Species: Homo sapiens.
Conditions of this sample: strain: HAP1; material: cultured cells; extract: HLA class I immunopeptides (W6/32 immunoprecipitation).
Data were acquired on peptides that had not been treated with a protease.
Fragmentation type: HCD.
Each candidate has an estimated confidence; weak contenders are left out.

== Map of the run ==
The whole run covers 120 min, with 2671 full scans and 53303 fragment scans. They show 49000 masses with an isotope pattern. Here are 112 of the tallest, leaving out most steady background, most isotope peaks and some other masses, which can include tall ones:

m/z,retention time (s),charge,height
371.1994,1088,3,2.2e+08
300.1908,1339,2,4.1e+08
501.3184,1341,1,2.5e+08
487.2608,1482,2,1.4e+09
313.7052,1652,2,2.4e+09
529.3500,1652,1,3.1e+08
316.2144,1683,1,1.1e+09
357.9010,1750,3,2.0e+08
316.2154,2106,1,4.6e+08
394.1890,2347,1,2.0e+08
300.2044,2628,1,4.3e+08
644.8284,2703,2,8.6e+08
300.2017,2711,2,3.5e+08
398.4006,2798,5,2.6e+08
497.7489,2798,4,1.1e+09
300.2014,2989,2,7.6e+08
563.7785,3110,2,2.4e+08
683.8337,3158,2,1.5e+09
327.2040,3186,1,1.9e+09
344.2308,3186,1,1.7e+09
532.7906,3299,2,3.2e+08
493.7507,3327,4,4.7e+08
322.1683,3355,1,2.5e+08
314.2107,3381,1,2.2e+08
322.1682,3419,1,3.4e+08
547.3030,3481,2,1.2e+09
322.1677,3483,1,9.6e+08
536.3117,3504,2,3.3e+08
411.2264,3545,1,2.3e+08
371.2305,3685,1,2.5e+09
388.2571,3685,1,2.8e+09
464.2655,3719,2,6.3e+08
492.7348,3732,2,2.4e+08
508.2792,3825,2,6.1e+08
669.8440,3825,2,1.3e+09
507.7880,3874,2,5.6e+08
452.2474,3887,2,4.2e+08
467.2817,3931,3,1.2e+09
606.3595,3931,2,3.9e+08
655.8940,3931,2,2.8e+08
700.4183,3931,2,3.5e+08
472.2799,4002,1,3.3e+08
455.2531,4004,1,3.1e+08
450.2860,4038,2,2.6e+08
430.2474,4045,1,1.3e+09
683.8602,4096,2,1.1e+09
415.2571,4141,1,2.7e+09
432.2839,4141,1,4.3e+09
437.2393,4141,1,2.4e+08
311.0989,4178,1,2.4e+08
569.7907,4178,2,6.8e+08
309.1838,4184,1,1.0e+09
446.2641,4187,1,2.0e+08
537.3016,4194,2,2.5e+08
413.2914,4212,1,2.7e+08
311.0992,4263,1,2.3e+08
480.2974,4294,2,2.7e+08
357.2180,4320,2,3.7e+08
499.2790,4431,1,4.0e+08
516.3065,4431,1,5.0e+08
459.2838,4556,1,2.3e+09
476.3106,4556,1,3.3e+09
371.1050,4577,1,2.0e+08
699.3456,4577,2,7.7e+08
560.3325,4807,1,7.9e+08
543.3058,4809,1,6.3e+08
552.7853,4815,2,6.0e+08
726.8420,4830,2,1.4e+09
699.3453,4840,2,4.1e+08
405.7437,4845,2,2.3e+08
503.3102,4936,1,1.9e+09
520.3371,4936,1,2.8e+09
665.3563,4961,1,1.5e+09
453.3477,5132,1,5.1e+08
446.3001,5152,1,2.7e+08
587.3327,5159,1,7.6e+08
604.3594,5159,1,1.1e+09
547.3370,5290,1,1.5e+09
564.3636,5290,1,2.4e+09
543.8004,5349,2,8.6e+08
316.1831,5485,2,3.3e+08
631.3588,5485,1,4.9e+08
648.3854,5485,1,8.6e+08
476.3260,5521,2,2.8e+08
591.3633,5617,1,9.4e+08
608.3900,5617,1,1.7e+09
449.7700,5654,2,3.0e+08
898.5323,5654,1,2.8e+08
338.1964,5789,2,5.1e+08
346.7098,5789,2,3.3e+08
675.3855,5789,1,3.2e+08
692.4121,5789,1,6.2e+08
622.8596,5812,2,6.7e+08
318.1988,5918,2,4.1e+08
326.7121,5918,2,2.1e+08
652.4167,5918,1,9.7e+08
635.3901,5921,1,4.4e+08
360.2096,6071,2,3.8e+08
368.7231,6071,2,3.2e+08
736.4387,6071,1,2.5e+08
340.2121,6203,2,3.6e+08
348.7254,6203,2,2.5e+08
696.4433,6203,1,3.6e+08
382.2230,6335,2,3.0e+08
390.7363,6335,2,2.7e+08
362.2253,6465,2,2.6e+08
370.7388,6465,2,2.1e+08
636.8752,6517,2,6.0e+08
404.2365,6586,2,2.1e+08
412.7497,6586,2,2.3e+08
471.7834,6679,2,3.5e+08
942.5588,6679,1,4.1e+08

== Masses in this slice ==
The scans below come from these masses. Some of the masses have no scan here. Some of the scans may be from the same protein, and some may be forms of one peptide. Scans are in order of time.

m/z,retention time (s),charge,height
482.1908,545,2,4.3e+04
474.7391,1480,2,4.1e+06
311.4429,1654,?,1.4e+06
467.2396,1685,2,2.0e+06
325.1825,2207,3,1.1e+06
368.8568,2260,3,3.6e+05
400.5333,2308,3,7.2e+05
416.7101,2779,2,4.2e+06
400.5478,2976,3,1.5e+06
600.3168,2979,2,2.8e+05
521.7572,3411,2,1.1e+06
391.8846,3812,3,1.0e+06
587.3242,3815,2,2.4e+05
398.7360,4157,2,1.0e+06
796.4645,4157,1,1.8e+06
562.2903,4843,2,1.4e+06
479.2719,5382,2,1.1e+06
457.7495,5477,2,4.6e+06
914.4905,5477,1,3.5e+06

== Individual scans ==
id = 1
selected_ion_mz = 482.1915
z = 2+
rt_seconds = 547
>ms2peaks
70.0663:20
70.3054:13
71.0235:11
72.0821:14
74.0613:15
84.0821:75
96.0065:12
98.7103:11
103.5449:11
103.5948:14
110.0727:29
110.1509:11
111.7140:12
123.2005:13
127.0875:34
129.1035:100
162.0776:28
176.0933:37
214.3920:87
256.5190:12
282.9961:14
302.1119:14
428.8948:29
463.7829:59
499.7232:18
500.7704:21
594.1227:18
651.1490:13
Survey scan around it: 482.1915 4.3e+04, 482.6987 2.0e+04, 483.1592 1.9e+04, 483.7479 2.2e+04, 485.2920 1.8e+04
Peak annotations: nothing assigned
Assignment: not identified

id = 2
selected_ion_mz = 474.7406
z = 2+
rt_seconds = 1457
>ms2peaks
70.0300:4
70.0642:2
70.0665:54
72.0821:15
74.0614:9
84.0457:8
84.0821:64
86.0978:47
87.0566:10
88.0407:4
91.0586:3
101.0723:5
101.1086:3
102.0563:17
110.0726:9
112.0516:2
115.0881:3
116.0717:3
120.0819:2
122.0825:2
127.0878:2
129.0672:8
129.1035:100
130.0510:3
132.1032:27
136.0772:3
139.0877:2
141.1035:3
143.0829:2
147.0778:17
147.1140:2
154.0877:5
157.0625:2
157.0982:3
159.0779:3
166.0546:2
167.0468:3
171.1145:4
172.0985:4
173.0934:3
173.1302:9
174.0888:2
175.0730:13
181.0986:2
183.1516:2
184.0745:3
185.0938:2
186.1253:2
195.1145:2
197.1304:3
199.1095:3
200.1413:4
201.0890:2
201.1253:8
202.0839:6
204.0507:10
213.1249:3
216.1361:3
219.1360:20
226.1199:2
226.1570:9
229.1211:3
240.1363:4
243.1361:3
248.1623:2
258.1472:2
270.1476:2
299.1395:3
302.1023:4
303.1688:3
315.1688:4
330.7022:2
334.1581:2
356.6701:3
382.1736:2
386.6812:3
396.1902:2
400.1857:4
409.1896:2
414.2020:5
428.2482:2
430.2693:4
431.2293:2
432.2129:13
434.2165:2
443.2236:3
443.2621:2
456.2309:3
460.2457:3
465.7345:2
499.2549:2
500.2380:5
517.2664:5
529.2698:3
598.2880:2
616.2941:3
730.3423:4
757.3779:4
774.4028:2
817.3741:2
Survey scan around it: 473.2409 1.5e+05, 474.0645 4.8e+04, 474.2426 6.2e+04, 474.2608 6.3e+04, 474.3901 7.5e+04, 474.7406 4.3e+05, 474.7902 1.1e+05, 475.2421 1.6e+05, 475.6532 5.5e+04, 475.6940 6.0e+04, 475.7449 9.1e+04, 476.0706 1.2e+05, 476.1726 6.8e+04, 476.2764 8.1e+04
Peak annotations:
  132.10 y1 +L
  219.14 y2 +S
  517.27 y5 +PSN
  774.40 y7 +KE
  175.07 b2 +SS
  303.17 b3 +K
  432.21 b4 +E
  529.27 b5 +P
  616.29 b6 +S
  730.34 b7 +N
  817.37 b8 +S
  409.19 b8++
  201.13 y2-H2O
  315.17 y3-H2O
  499.25 y5-H2O
  500.24 y5-NH3
  757.38 y7-NH3
  157.06 b2-H2O
  414.20 b4-H2O
  598.29 b6-H2O
  356.67 b7-H2O++
  400.19 b8-H2O++
  147.08 a2
  465.73 p-H2O++
  299.14 PSN internal
  70.06 P immonium
  84.05 E-H2O immonium
  84.08 K-NH3 immonium
  86.10 L/I immonium
  87.06 N immonium
  101.11 K immonium
  102.06 E immonium
Assignment: SSKEPSNSL, high, 99%
From: Nuclear receptor coactivator 6 (NCOA6, Q14686)

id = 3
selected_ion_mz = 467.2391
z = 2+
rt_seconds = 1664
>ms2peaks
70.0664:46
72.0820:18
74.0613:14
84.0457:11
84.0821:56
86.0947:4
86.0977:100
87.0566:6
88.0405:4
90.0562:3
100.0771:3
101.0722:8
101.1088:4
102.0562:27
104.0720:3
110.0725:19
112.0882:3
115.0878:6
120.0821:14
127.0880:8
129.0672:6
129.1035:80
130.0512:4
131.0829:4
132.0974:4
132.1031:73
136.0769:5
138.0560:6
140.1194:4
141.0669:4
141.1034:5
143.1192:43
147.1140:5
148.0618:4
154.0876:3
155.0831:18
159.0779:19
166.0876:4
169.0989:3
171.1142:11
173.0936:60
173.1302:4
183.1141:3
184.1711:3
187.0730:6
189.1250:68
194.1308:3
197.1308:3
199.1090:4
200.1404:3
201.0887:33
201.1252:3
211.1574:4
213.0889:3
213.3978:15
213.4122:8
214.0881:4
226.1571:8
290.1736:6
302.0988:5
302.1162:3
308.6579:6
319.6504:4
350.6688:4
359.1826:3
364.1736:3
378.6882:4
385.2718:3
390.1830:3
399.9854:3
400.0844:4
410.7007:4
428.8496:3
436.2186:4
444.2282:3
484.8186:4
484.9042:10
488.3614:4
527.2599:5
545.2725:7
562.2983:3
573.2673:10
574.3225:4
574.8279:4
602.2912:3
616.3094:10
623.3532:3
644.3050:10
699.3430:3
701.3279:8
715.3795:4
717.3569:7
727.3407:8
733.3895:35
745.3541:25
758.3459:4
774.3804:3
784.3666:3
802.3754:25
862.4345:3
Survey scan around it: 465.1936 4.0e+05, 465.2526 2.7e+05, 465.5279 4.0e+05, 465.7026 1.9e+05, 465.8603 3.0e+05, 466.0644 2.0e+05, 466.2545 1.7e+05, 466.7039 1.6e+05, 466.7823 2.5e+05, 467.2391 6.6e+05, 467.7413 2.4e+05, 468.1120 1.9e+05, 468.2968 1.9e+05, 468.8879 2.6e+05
Peak annotations:
  132.10 y1 +L
  189.13 y2 +G
  290.17 y3 +T
  733.39 y7
  862.43 y8 +E
  201.09 b2 +AE
  444.23 b4 +SR
  573.27 b5 +E
  644.31 b6 +A
  745.35 b7 +T
  802.38 b8 +G
  171.11 y2-H2O
  715.38 y7-H2O
  727.34 b7-H2O
  364.17 b7-H2O++
  784.37 b8-H2O
  173.09 a2
  545.27 a5
  616.31 a6
  717.36 a7
  774.38 a8
  131.08 TG-CO internal
  141.07 TG-H2O internal
  159.08 TG internal
  74.06 T immonium
  84.05 E-H2O immonium
  86.10 L/I immonium
  102.06 E immonium
  112.09 R-NH3 immonium
Assignment: AESREATGL, high, 99%
From: Zinc finger protein with KRAB and SCAN domains 1 (ZKSCAN1, P17029)

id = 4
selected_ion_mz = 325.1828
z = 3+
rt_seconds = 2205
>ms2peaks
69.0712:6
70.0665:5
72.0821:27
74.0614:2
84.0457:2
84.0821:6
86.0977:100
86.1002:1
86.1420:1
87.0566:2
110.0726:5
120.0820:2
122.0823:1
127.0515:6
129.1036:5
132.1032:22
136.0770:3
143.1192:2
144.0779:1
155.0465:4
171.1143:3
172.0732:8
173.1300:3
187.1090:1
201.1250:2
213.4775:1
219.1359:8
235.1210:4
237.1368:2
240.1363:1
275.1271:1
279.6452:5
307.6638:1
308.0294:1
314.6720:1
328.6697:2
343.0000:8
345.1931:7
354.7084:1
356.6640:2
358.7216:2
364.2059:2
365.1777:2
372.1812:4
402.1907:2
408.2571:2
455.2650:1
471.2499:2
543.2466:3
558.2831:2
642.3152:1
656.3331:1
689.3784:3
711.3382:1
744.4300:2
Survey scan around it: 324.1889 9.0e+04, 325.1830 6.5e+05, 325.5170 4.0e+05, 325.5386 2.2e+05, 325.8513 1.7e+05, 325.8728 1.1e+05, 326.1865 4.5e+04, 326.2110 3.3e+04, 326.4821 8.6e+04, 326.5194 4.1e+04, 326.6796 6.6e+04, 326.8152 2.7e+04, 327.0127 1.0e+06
Peak annotations:
  132.10 y1 +L
  219.14 y2 +S
  455.27 y4 +HV
  689.38 y6 +PH
  345.19 y6++
  171.11 b2 +IG
  656.33 b6
  328.67 b6++
  201.13 y2-H2O
  143.12 a2
  144.08 GN-CO internal
  172.07 GN internal
  187.11 VS internal
  235.12 PH internal
  237.14 HV internal
  275.13 HH internal
  372.18 PHH internal
  471.25 PHHV internal
  558.28 PHHVS internal
  70.07 P immonium
  72.08 V immonium
  86.10 L/I immonium
  87.06 N immonium
  110.07 H immonium
Assignment: IGNPHHVSL, high, 99%
From: Unhealthy ribosome biogenesis protein 2 homolog (URB2, Q14146)

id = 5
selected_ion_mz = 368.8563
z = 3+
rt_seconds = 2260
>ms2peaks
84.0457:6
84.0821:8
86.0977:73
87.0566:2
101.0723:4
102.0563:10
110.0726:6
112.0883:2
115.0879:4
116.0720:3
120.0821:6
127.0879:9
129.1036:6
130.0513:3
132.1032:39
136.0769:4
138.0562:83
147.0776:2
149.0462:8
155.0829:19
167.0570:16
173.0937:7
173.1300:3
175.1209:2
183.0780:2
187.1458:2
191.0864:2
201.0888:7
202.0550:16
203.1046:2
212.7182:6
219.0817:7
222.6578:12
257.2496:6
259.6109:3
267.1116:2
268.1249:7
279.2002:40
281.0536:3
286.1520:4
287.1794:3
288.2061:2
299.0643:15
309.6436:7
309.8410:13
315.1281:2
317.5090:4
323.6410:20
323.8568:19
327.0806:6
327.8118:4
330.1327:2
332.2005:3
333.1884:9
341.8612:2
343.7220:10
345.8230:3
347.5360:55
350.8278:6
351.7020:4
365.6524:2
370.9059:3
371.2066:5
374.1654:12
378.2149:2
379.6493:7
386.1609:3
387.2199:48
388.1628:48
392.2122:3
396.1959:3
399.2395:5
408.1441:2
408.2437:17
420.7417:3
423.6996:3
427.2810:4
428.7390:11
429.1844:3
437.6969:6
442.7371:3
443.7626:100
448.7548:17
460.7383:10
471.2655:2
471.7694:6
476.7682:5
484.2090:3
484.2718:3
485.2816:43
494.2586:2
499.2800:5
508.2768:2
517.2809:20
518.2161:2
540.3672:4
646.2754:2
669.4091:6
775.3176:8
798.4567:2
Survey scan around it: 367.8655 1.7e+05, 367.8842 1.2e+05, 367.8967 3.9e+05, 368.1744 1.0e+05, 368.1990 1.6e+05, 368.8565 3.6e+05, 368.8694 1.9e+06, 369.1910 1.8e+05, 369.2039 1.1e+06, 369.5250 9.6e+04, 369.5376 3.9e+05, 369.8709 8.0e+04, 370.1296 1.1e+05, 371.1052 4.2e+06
Peak annotations:
  132.10 y1 +L
  267.11 b2 +HE
  518.22 b4 +HN
  259.61 b4++
  646.28 b5 +Q
  323.64 b5++
  775.32 b6 +E
  388.16 b6++
  437.70 b7++ +V
  386.16 b3-H2O
  315.13 b5-NH3++
  379.65 b6-NH3++
  429.18 b7-NH3++
  84.05 E-H2O immonium
  86.10 L/I immonium
  87.06 N immonium
  101.07 Q immonium
  102.06 E immonium
  110.07 H immonium
Assignment: HEHNQEVVL, high, 99%
From: G kinase-anchoring protein 1 (GKAP1, Q5VSY0)

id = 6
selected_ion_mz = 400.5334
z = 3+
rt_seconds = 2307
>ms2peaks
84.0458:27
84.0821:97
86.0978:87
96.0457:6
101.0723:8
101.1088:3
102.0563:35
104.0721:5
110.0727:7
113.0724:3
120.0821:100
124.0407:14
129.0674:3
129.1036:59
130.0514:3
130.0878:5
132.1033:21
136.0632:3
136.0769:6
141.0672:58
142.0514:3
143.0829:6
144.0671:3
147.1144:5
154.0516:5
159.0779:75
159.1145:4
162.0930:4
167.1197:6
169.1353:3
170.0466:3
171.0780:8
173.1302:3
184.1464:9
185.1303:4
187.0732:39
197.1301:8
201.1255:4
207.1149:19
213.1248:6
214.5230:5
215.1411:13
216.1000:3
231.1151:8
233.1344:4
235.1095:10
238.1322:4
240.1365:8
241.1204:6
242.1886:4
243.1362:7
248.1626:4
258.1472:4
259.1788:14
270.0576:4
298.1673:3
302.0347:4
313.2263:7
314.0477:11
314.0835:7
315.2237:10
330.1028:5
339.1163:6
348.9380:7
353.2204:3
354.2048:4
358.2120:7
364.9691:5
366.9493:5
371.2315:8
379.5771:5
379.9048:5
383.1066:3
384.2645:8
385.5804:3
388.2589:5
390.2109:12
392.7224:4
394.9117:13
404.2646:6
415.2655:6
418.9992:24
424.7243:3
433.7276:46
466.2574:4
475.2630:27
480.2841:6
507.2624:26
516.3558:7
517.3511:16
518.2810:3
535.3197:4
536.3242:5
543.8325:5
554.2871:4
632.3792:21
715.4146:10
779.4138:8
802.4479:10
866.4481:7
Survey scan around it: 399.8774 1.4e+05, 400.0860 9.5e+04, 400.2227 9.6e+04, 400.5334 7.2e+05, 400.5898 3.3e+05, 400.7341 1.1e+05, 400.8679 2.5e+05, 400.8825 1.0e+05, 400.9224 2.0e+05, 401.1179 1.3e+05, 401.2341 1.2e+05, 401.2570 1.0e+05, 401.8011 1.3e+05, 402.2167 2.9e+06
Peak annotations:
  147.11 y1 +K
  248.16 y2 +T
  404.26 y3 +R
  517.35 y4 +L
  259.18 y4++
  632.38 y5 +D
  779.41 y6 +M(+15.99)
  390.21 y6++
  866.45 y7 +S
  433.73 y7++
  507.26 y8++ +F
  187.07 b2 +GE
  129.10 y1-H2O
  130.09 y1-NH3
  715.41 y6-CH4SO
  358.21 y6-CH4SO++
  802.45 y7-CH4SO
  424.72 y7-H2O++
  475.26 y8-CH4SO++
  159.08 a2
  84.05 E-H2O immonium
  84.08 K-NH3 immonium
  86.10 L/I immonium
  101.11 K immonium
  102.06 E immonium
  120.08 F immonium
Assignment: GEFSM(+15.99)DLRTK, high, 99%
From: Profilin-1 (PFN1, P07737)

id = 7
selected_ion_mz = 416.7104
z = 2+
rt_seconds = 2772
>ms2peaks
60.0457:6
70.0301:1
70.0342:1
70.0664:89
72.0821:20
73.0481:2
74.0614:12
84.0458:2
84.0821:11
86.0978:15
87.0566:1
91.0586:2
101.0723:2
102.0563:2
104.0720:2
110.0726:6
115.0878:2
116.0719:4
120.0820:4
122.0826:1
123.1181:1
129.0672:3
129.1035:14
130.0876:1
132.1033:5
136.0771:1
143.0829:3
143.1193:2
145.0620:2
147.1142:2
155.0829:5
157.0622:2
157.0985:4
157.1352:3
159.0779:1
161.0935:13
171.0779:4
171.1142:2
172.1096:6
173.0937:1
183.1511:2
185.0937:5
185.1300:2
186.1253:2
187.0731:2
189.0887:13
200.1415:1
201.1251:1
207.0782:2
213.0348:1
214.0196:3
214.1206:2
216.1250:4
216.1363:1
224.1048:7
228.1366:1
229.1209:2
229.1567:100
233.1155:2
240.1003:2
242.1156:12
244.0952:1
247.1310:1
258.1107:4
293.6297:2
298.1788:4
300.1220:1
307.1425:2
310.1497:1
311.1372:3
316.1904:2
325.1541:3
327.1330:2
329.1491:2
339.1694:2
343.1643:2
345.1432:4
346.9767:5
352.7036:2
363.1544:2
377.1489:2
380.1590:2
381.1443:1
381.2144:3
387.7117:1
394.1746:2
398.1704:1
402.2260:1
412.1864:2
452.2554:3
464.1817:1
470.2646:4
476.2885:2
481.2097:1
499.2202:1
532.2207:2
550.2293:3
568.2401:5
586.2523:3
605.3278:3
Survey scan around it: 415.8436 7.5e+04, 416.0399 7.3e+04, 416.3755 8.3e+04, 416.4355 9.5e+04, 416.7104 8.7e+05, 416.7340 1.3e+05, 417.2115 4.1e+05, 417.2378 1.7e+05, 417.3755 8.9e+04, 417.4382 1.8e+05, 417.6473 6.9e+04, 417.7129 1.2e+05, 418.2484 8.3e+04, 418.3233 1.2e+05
Peak annotations:
  132.10 y1 +L
  229.16 y2 +P
  316.19 y3 +S
  470.26 y5 +PG
  189.09 b2 +TS
  363.15 b4 +SS
  298.18 y3-H2O
  452.26 y5-H2O
  171.08 b2-H2O
  258.11 b3-H2O
  345.14 b4-H2O
  499.22 b6-H2O
  586.25 b7-H2O
  74.06 a1
  161.09 a2
  145.06 GS internal
  155.08 PG internal
  157.10 SP-CO internal
  185.09 SP internal
  224.10 SPG-H2O internal
  242.12 SPG internal
  329.15 SSPG internal
  339.17 PGSP internal
  60.05 S immonium
  70.07 P immonium
  86.10 L/I immonium
Assignment: TSSSPGSPL, low, 50% or TSSSPGSPI, low, 50%
I/L variants: identical fragment masses.
From: Plasma membrane calcium-transporting ATPase 1 (ATP2B1, P20020) (or a close relative)

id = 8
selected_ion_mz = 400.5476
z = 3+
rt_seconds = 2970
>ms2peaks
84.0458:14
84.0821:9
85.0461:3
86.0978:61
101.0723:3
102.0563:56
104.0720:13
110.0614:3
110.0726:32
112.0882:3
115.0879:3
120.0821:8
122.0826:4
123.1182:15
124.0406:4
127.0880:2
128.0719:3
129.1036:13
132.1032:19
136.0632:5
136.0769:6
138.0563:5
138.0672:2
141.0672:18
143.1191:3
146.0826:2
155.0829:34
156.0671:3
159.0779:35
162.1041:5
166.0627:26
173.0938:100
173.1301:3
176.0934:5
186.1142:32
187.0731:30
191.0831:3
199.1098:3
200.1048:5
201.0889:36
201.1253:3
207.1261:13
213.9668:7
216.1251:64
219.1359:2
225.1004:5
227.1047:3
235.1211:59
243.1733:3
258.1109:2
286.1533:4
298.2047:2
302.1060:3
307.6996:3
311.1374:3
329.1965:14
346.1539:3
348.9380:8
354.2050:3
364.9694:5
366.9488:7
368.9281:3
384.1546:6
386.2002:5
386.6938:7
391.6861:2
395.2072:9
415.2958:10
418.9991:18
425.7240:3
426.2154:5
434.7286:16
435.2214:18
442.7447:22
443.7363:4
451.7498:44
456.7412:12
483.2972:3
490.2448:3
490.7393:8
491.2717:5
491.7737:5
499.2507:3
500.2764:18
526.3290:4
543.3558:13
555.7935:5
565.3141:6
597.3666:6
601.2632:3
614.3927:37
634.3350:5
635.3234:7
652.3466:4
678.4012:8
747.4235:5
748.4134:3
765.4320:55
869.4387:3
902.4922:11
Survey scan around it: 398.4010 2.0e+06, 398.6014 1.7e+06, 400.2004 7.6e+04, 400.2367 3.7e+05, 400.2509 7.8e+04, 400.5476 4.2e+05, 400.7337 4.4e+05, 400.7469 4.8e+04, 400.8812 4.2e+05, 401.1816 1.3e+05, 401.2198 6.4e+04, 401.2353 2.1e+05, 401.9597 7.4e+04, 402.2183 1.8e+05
Peak annotations:
  132.10 y1 +L
  565.31 y4 +RYN
  678.40 y5 +L
  765.43 y6 +S
  902.49 y7 +H
  451.75 y7++
  500.28 y8++ +P
  201.09 b2 +AE
  635.32 b6
  747.42 y6-H2O
  442.74 y7-H2O++
  491.27 y8-H2O++
  555.79 y9-H2O++
  173.09 a2
  84.05 E-H2O immonium
  86.10 L/I immonium
  102.06 E immonium
  110.07 H immonium
  112.09 R-NH3 immonium
  136.08 Y immonium
  491.77 y8-H2O++ isotope
Assignment: AEPHSLRYNL, high, 99%
From: MHC class I polypeptide-related sequence A (MICA, Q29983) (or a close relative)

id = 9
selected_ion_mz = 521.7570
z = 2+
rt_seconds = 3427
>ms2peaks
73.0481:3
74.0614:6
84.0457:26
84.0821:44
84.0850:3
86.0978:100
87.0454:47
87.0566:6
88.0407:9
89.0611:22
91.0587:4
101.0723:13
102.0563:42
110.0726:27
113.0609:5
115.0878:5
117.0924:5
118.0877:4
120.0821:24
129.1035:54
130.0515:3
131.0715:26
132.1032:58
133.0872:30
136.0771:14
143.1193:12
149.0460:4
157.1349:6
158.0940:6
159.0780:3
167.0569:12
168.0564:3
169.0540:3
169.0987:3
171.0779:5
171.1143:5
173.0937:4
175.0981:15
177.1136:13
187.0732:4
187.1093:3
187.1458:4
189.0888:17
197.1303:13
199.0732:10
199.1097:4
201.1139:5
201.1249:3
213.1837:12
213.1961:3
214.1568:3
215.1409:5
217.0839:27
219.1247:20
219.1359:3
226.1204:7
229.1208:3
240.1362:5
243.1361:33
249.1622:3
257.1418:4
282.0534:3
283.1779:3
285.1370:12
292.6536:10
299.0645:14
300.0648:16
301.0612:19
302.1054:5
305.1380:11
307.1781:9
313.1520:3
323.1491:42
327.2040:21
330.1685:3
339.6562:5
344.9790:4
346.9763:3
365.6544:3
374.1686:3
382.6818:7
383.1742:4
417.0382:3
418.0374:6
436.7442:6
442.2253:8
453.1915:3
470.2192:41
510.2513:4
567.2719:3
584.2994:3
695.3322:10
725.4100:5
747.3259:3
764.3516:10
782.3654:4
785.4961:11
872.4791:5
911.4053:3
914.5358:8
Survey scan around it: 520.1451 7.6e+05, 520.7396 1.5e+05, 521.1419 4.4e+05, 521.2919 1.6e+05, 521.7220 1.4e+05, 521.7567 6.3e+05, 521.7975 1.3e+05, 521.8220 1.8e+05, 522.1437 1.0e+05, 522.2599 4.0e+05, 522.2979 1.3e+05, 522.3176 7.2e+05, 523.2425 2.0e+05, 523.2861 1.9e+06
Peak annotations:
  132.10 y1 +L
  323.15 b3 +NAH
  470.22 b4 +F
  567.27 b5 +P
  695.33 b6 +Q
  782.37 b7 +S
  911.41 b8 +E
  243.14 y2-H2O
  330.17 y3-H2O
  305.14 b3-H2O
  453.19 b4-NH3
  339.66 b6-NH3++
  764.35 b7-H2O
  382.68 b7-H2O++
  383.17 b7-NH3++
  87.06 a1
  158.09 a2
  442.23 a4
  313.15 PQS internal
  510.25 HFPQ internal
  84.05 E-H2O immonium
  86.10 L/I immonium
  101.07 Q immonium
  102.06 E immonium
  110.07 H immonium
  120.08 F immonium
Assignment: NAHFPQSEL, high, 99%
From: DNA-directed RNA polymerase I subunit RPA1 (POLR1A, O95602)

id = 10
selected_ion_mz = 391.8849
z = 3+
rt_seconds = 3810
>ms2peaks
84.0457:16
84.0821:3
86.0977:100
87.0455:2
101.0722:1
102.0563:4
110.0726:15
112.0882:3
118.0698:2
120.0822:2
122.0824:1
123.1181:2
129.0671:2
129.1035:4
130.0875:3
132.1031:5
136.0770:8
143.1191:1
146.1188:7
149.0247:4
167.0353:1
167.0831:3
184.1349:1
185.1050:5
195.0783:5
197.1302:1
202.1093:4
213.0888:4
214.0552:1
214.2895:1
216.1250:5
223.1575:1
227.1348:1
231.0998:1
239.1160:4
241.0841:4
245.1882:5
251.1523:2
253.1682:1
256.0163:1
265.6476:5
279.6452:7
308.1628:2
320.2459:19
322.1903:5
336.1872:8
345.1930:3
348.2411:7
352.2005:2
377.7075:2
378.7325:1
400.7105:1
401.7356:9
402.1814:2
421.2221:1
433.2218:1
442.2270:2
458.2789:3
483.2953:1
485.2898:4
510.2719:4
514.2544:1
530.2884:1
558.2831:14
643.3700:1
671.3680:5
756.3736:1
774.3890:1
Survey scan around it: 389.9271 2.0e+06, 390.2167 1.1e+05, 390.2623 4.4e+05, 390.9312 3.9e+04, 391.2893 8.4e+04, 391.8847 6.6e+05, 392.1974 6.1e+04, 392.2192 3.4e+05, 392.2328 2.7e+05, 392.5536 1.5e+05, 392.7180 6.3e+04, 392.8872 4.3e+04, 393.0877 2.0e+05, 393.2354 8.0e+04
Peak annotations:
  132.10 y1 +L
  558.28 b5
  671.37 b6 +L
  241.08 b2-H2O
  102.06 a1
  231.10 a2
  530.29 a5
  643.37 a6
  84.05 E-H2O immonium
  86.10 L/I immonium
Assignment: EEVLSLLEEL, fairly high, 90%
From: Protein phosphatase 1 regulatory subunit 12C (PPP1R12C, Q9BZL4)

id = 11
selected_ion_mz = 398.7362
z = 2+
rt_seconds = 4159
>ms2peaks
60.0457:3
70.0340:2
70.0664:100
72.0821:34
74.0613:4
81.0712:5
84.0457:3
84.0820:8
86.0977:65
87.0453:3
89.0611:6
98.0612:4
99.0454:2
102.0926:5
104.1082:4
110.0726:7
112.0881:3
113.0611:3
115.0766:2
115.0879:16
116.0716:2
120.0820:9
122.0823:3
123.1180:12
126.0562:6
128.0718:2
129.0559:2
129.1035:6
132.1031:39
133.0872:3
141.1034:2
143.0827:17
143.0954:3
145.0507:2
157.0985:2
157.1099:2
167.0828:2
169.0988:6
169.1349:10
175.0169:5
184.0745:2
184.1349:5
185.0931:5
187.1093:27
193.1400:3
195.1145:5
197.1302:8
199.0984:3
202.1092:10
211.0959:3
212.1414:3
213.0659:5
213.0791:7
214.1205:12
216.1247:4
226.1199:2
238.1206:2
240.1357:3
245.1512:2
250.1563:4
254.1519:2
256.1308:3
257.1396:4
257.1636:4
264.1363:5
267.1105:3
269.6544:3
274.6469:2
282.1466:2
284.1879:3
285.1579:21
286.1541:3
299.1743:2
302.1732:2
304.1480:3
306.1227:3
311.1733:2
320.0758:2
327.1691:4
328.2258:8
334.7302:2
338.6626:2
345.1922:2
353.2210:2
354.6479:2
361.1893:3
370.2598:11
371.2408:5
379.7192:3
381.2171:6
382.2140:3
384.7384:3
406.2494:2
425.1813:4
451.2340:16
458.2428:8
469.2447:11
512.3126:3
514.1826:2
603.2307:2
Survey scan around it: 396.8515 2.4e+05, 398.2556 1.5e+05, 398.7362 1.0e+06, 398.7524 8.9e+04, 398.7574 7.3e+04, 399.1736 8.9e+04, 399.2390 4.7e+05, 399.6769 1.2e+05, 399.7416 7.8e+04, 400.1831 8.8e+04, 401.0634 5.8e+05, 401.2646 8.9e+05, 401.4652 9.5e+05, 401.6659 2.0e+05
Peak annotations:
  132.10 y1 +L
  328.23 y3 +PV
  512.31 y5 +PS
  143.08 b2 +AA
  214.12 b3 +A
  285.16 b4 +A
  382.21 b5 +P
  469.24 b6 +S
  451.23 b6-H2O
  115.09 a2
  257.16 a4
  141.10 AP-CO internal
  157.10 PS-CO internal
  167.08 PS-H2O internal
  169.10 AP internal
  169.13 PV-CO internal
  185.09 PS internal
  197.13 PV internal
  238.12 APS-H2O internal
  240.14 AAP internal
  256.13 APS internal
  264.14 PSP-H2O internal
  282.15 PSP internal
  311.17 AAAP internal
  327.17 AAPS internal
  381.22 PSPV internal
  60.05 S immonium
  70.07 P immonium
  72.08 V immonium
  86.10 L/I immonium
Assignment: AAAAPSPVL, high, 99%
From: Single-stranded DNA-binding protein 2 (SSBP2, P81877) (or a close relative)

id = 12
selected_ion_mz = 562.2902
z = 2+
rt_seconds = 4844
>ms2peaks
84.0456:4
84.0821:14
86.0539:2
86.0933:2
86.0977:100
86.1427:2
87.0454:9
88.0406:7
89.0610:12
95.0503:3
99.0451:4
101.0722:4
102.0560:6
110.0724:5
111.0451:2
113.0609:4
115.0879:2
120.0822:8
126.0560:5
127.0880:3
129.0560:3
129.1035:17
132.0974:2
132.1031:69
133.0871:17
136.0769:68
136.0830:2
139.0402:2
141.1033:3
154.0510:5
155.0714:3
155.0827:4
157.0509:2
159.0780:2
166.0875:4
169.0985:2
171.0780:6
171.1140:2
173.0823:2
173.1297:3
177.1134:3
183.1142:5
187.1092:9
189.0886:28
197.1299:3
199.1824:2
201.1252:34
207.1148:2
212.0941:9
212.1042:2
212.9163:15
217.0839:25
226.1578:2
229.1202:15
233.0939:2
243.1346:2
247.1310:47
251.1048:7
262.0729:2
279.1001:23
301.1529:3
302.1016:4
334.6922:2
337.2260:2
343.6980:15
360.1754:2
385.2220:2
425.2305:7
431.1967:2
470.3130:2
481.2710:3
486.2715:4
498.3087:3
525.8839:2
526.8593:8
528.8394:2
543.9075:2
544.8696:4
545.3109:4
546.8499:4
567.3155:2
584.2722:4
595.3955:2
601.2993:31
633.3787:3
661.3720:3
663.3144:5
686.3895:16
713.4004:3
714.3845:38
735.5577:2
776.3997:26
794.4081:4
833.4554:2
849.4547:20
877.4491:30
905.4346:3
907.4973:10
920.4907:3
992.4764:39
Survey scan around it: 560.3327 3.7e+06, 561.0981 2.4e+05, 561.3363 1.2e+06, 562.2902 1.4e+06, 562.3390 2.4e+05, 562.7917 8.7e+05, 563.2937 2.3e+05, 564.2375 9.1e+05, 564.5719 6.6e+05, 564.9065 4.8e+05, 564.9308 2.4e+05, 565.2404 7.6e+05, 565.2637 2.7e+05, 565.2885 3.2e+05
Peak annotations:
  132.10 y1 +L
  247.13 y2 +D
  794.41 y6
  907.50 y7 +L
  217.08 b2 +SE
  486.27 b4 +LR
  601.30 b5 +D
  301.15 b5++
  714.38 b6 +I
  877.45 b7 +Y
  992.48 b8 +D
  229.12 y2-H2O
  776.40 y6-H2O
  584.27 b5-NH3
  189.09 a2
  686.39 a6
  849.45 a7
  243.13 EL internal
  251.10 YD-CO internal
  279.10 YD internal
  385.22 LRD internal
  498.31 LRDI internal
  84.05 E-H2O immonium
  86.10 L/I immonium
  88.04 D immonium
  102.06 E immonium
  136.08 Y immonium
Assignment: SELRDIYDL, high, 99%
From: Leucine-rich repeat flightless-interacting protein 2 (LRRFIP2, Q9Y608)

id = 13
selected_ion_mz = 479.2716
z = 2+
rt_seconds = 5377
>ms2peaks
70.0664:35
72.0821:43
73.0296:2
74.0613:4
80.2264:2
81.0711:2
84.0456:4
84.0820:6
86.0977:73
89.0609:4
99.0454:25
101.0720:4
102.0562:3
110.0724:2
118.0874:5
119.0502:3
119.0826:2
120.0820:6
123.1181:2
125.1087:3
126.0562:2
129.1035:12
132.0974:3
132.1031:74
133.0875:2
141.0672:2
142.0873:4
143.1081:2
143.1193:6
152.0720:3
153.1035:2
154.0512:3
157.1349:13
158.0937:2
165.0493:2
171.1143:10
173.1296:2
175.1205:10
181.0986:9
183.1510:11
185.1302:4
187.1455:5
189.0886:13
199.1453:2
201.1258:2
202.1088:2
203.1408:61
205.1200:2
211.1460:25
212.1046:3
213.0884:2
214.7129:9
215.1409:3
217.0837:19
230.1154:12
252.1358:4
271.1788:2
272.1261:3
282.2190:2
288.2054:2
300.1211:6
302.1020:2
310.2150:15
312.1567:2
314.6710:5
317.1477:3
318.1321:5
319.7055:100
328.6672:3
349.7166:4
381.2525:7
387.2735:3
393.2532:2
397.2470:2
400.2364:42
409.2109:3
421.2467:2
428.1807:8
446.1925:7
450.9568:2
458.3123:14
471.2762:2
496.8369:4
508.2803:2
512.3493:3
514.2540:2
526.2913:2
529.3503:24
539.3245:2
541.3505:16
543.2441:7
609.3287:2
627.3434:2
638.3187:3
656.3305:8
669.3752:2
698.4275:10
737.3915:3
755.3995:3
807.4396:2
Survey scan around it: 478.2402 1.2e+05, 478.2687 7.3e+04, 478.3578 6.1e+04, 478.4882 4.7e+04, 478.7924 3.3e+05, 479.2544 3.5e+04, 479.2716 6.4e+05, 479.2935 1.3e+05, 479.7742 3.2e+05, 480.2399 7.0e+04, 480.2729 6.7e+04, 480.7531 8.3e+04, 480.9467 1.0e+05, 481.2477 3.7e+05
Peak annotations:
  132.10 y1 +L
  203.14 y2 +A
  512.35 y5 +PLV
  217.08 b2 +SE
  318.13 b3 +T
  446.19 b4 +Q
  543.24 b5 +P
  656.33 b6 +L
  755.40 b7 +V
  185.13 y2-H2O
  300.12 b3-H2O
  428.18 b4-H2O
  638.32 b6-H2O
  737.39 b7-H2O
  189.09 a2
  143.12 VA-CO internal
  171.11 VA internal
  183.15 PL-CO internal
  211.15 PL internal
  212.10 TQ-H2O internal
  230.12 TQ internal
  310.22 PLV internal
  381.25 PLVA internal
  70.07 P immonium
  72.08 V immonium
  74.06 T immonium
  84.05 E-H2O immonium
  86.10 L/I immonium
  101.07 Q immonium
  102.06 E immonium
Assignment: SETQPLVAL, high, 99%
From: Ras-related protein Rab-28 (RAB28, P51157)

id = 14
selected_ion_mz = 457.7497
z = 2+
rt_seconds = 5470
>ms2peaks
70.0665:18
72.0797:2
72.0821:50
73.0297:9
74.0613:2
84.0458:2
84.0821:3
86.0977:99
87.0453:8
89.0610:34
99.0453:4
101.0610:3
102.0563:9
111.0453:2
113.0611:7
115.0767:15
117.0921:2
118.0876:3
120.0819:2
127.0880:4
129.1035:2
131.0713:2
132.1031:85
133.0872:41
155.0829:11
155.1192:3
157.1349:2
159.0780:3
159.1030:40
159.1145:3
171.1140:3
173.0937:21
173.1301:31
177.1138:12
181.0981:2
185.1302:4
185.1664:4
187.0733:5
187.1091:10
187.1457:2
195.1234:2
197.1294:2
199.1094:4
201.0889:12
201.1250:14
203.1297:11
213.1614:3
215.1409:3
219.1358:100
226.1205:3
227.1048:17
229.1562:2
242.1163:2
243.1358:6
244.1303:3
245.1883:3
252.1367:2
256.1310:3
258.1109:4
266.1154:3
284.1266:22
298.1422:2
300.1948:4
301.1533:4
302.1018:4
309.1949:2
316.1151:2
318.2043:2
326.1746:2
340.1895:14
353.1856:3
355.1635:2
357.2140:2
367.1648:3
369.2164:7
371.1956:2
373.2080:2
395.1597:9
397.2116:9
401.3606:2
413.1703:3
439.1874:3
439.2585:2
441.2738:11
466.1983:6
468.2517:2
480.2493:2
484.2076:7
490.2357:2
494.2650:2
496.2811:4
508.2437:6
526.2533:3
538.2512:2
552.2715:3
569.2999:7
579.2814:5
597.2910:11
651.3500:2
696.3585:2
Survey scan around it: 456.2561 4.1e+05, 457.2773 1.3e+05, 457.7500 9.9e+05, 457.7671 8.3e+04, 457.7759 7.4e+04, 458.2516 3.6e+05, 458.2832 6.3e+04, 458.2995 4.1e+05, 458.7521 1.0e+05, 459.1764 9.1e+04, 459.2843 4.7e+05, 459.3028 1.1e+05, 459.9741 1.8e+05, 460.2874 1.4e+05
Peak annotations:
  132.10 y1 +L
  219.14 y2 +S
  318.20 y3 +V
  201.09 b2 +AE
  258.11 b3 +G
  355.16 b4 +P
  484.21 b5 +E
  597.29 b6 +L
  696.36 b7 +V
  201.13 y2-H2O
  300.19 y3-H2O
  466.20 b5-H2O
  579.28 b6-H2O
  173.09 a2
  569.30 a6
  127.09 GP-CO internal
  155.08 GP internal
  159.08 EG-CO internal
  159.11 VS-CO internal
  185.17 LV-CO internal
  187.07 EG internal
  187.11 VS internal
  199.11 PE-CO internal
  213.16 LV internal
  215.14 EL-CO internal
  227.10 PE internal
  243.14 EL internal
  266.12 EGP-H2O internal
  284.13 EGP internal
  340.19 PEL internal
  397.21 GPEL internal
  413.17 EGPE internal
  439.26 PELV internal
  70.07 P immonium
  72.08 V immonium
  84.05 E-H2O immonium
  86.10 L/I immonium
  102.06 E immonium
Assignment: AEGPELVSL, high, 99%
From: MHC class I polypeptide-related sequence A (MICA, Q29983) (or a close relative)

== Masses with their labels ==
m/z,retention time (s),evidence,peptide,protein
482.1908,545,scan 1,unassigned,-
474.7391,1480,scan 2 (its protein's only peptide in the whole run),SSKEPSNSL,NCOA6 (rests on one peptide)
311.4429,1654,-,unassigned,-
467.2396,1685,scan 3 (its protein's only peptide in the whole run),AESREATGL,ZKSCAN1 (rests on one peptide)
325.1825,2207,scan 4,IGNPHHVSL,URB2
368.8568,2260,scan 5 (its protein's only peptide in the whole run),HEHNQEVVL,GKAP1 (rests on one peptide)
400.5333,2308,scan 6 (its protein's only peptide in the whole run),GEFSM(+15.99)DLRTK,PFN1 (rests on one peptide)
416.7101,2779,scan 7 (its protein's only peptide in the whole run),TSSSPGSPL (I or L uncertain),ATP2B1 (or a close relative) (rests on one peptide)
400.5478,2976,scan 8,AEPHSLRYNL,MICA (or a close relative)
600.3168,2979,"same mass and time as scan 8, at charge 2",AEPHSLRYNL,MICA (or a close relative)
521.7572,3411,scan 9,NAHFPQSEL,POLR1A
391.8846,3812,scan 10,EEVLSLLEEL,PPP1R12C
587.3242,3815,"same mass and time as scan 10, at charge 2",EEVLSLLEEL,PPP1R12C
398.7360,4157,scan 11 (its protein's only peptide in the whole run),AAAAPSPVL,SSBP2 (or a close relative) (rests on one peptide)
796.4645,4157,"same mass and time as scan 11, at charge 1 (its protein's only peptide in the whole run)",AAAAPSPVL,SSBP2 (or a close relative) (rests on one peptide)
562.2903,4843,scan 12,SELRDIYDL,LRRFIP2
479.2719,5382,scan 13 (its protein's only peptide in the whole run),SETQPLVAL,RAB28 (rests on one peptide)
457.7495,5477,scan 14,AEGPELVSL,MICA (or a close relative)
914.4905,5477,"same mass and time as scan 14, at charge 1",AEGPELVSL,MICA (or a close relative)

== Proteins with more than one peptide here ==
- Scans 8 and 14: 2 peptides of MHC class I polypeptide-related sequence A (MICA, Q29983). These scans cover residues 23-32 and 338-346 of its 383 residues. Each could also come from a close relative.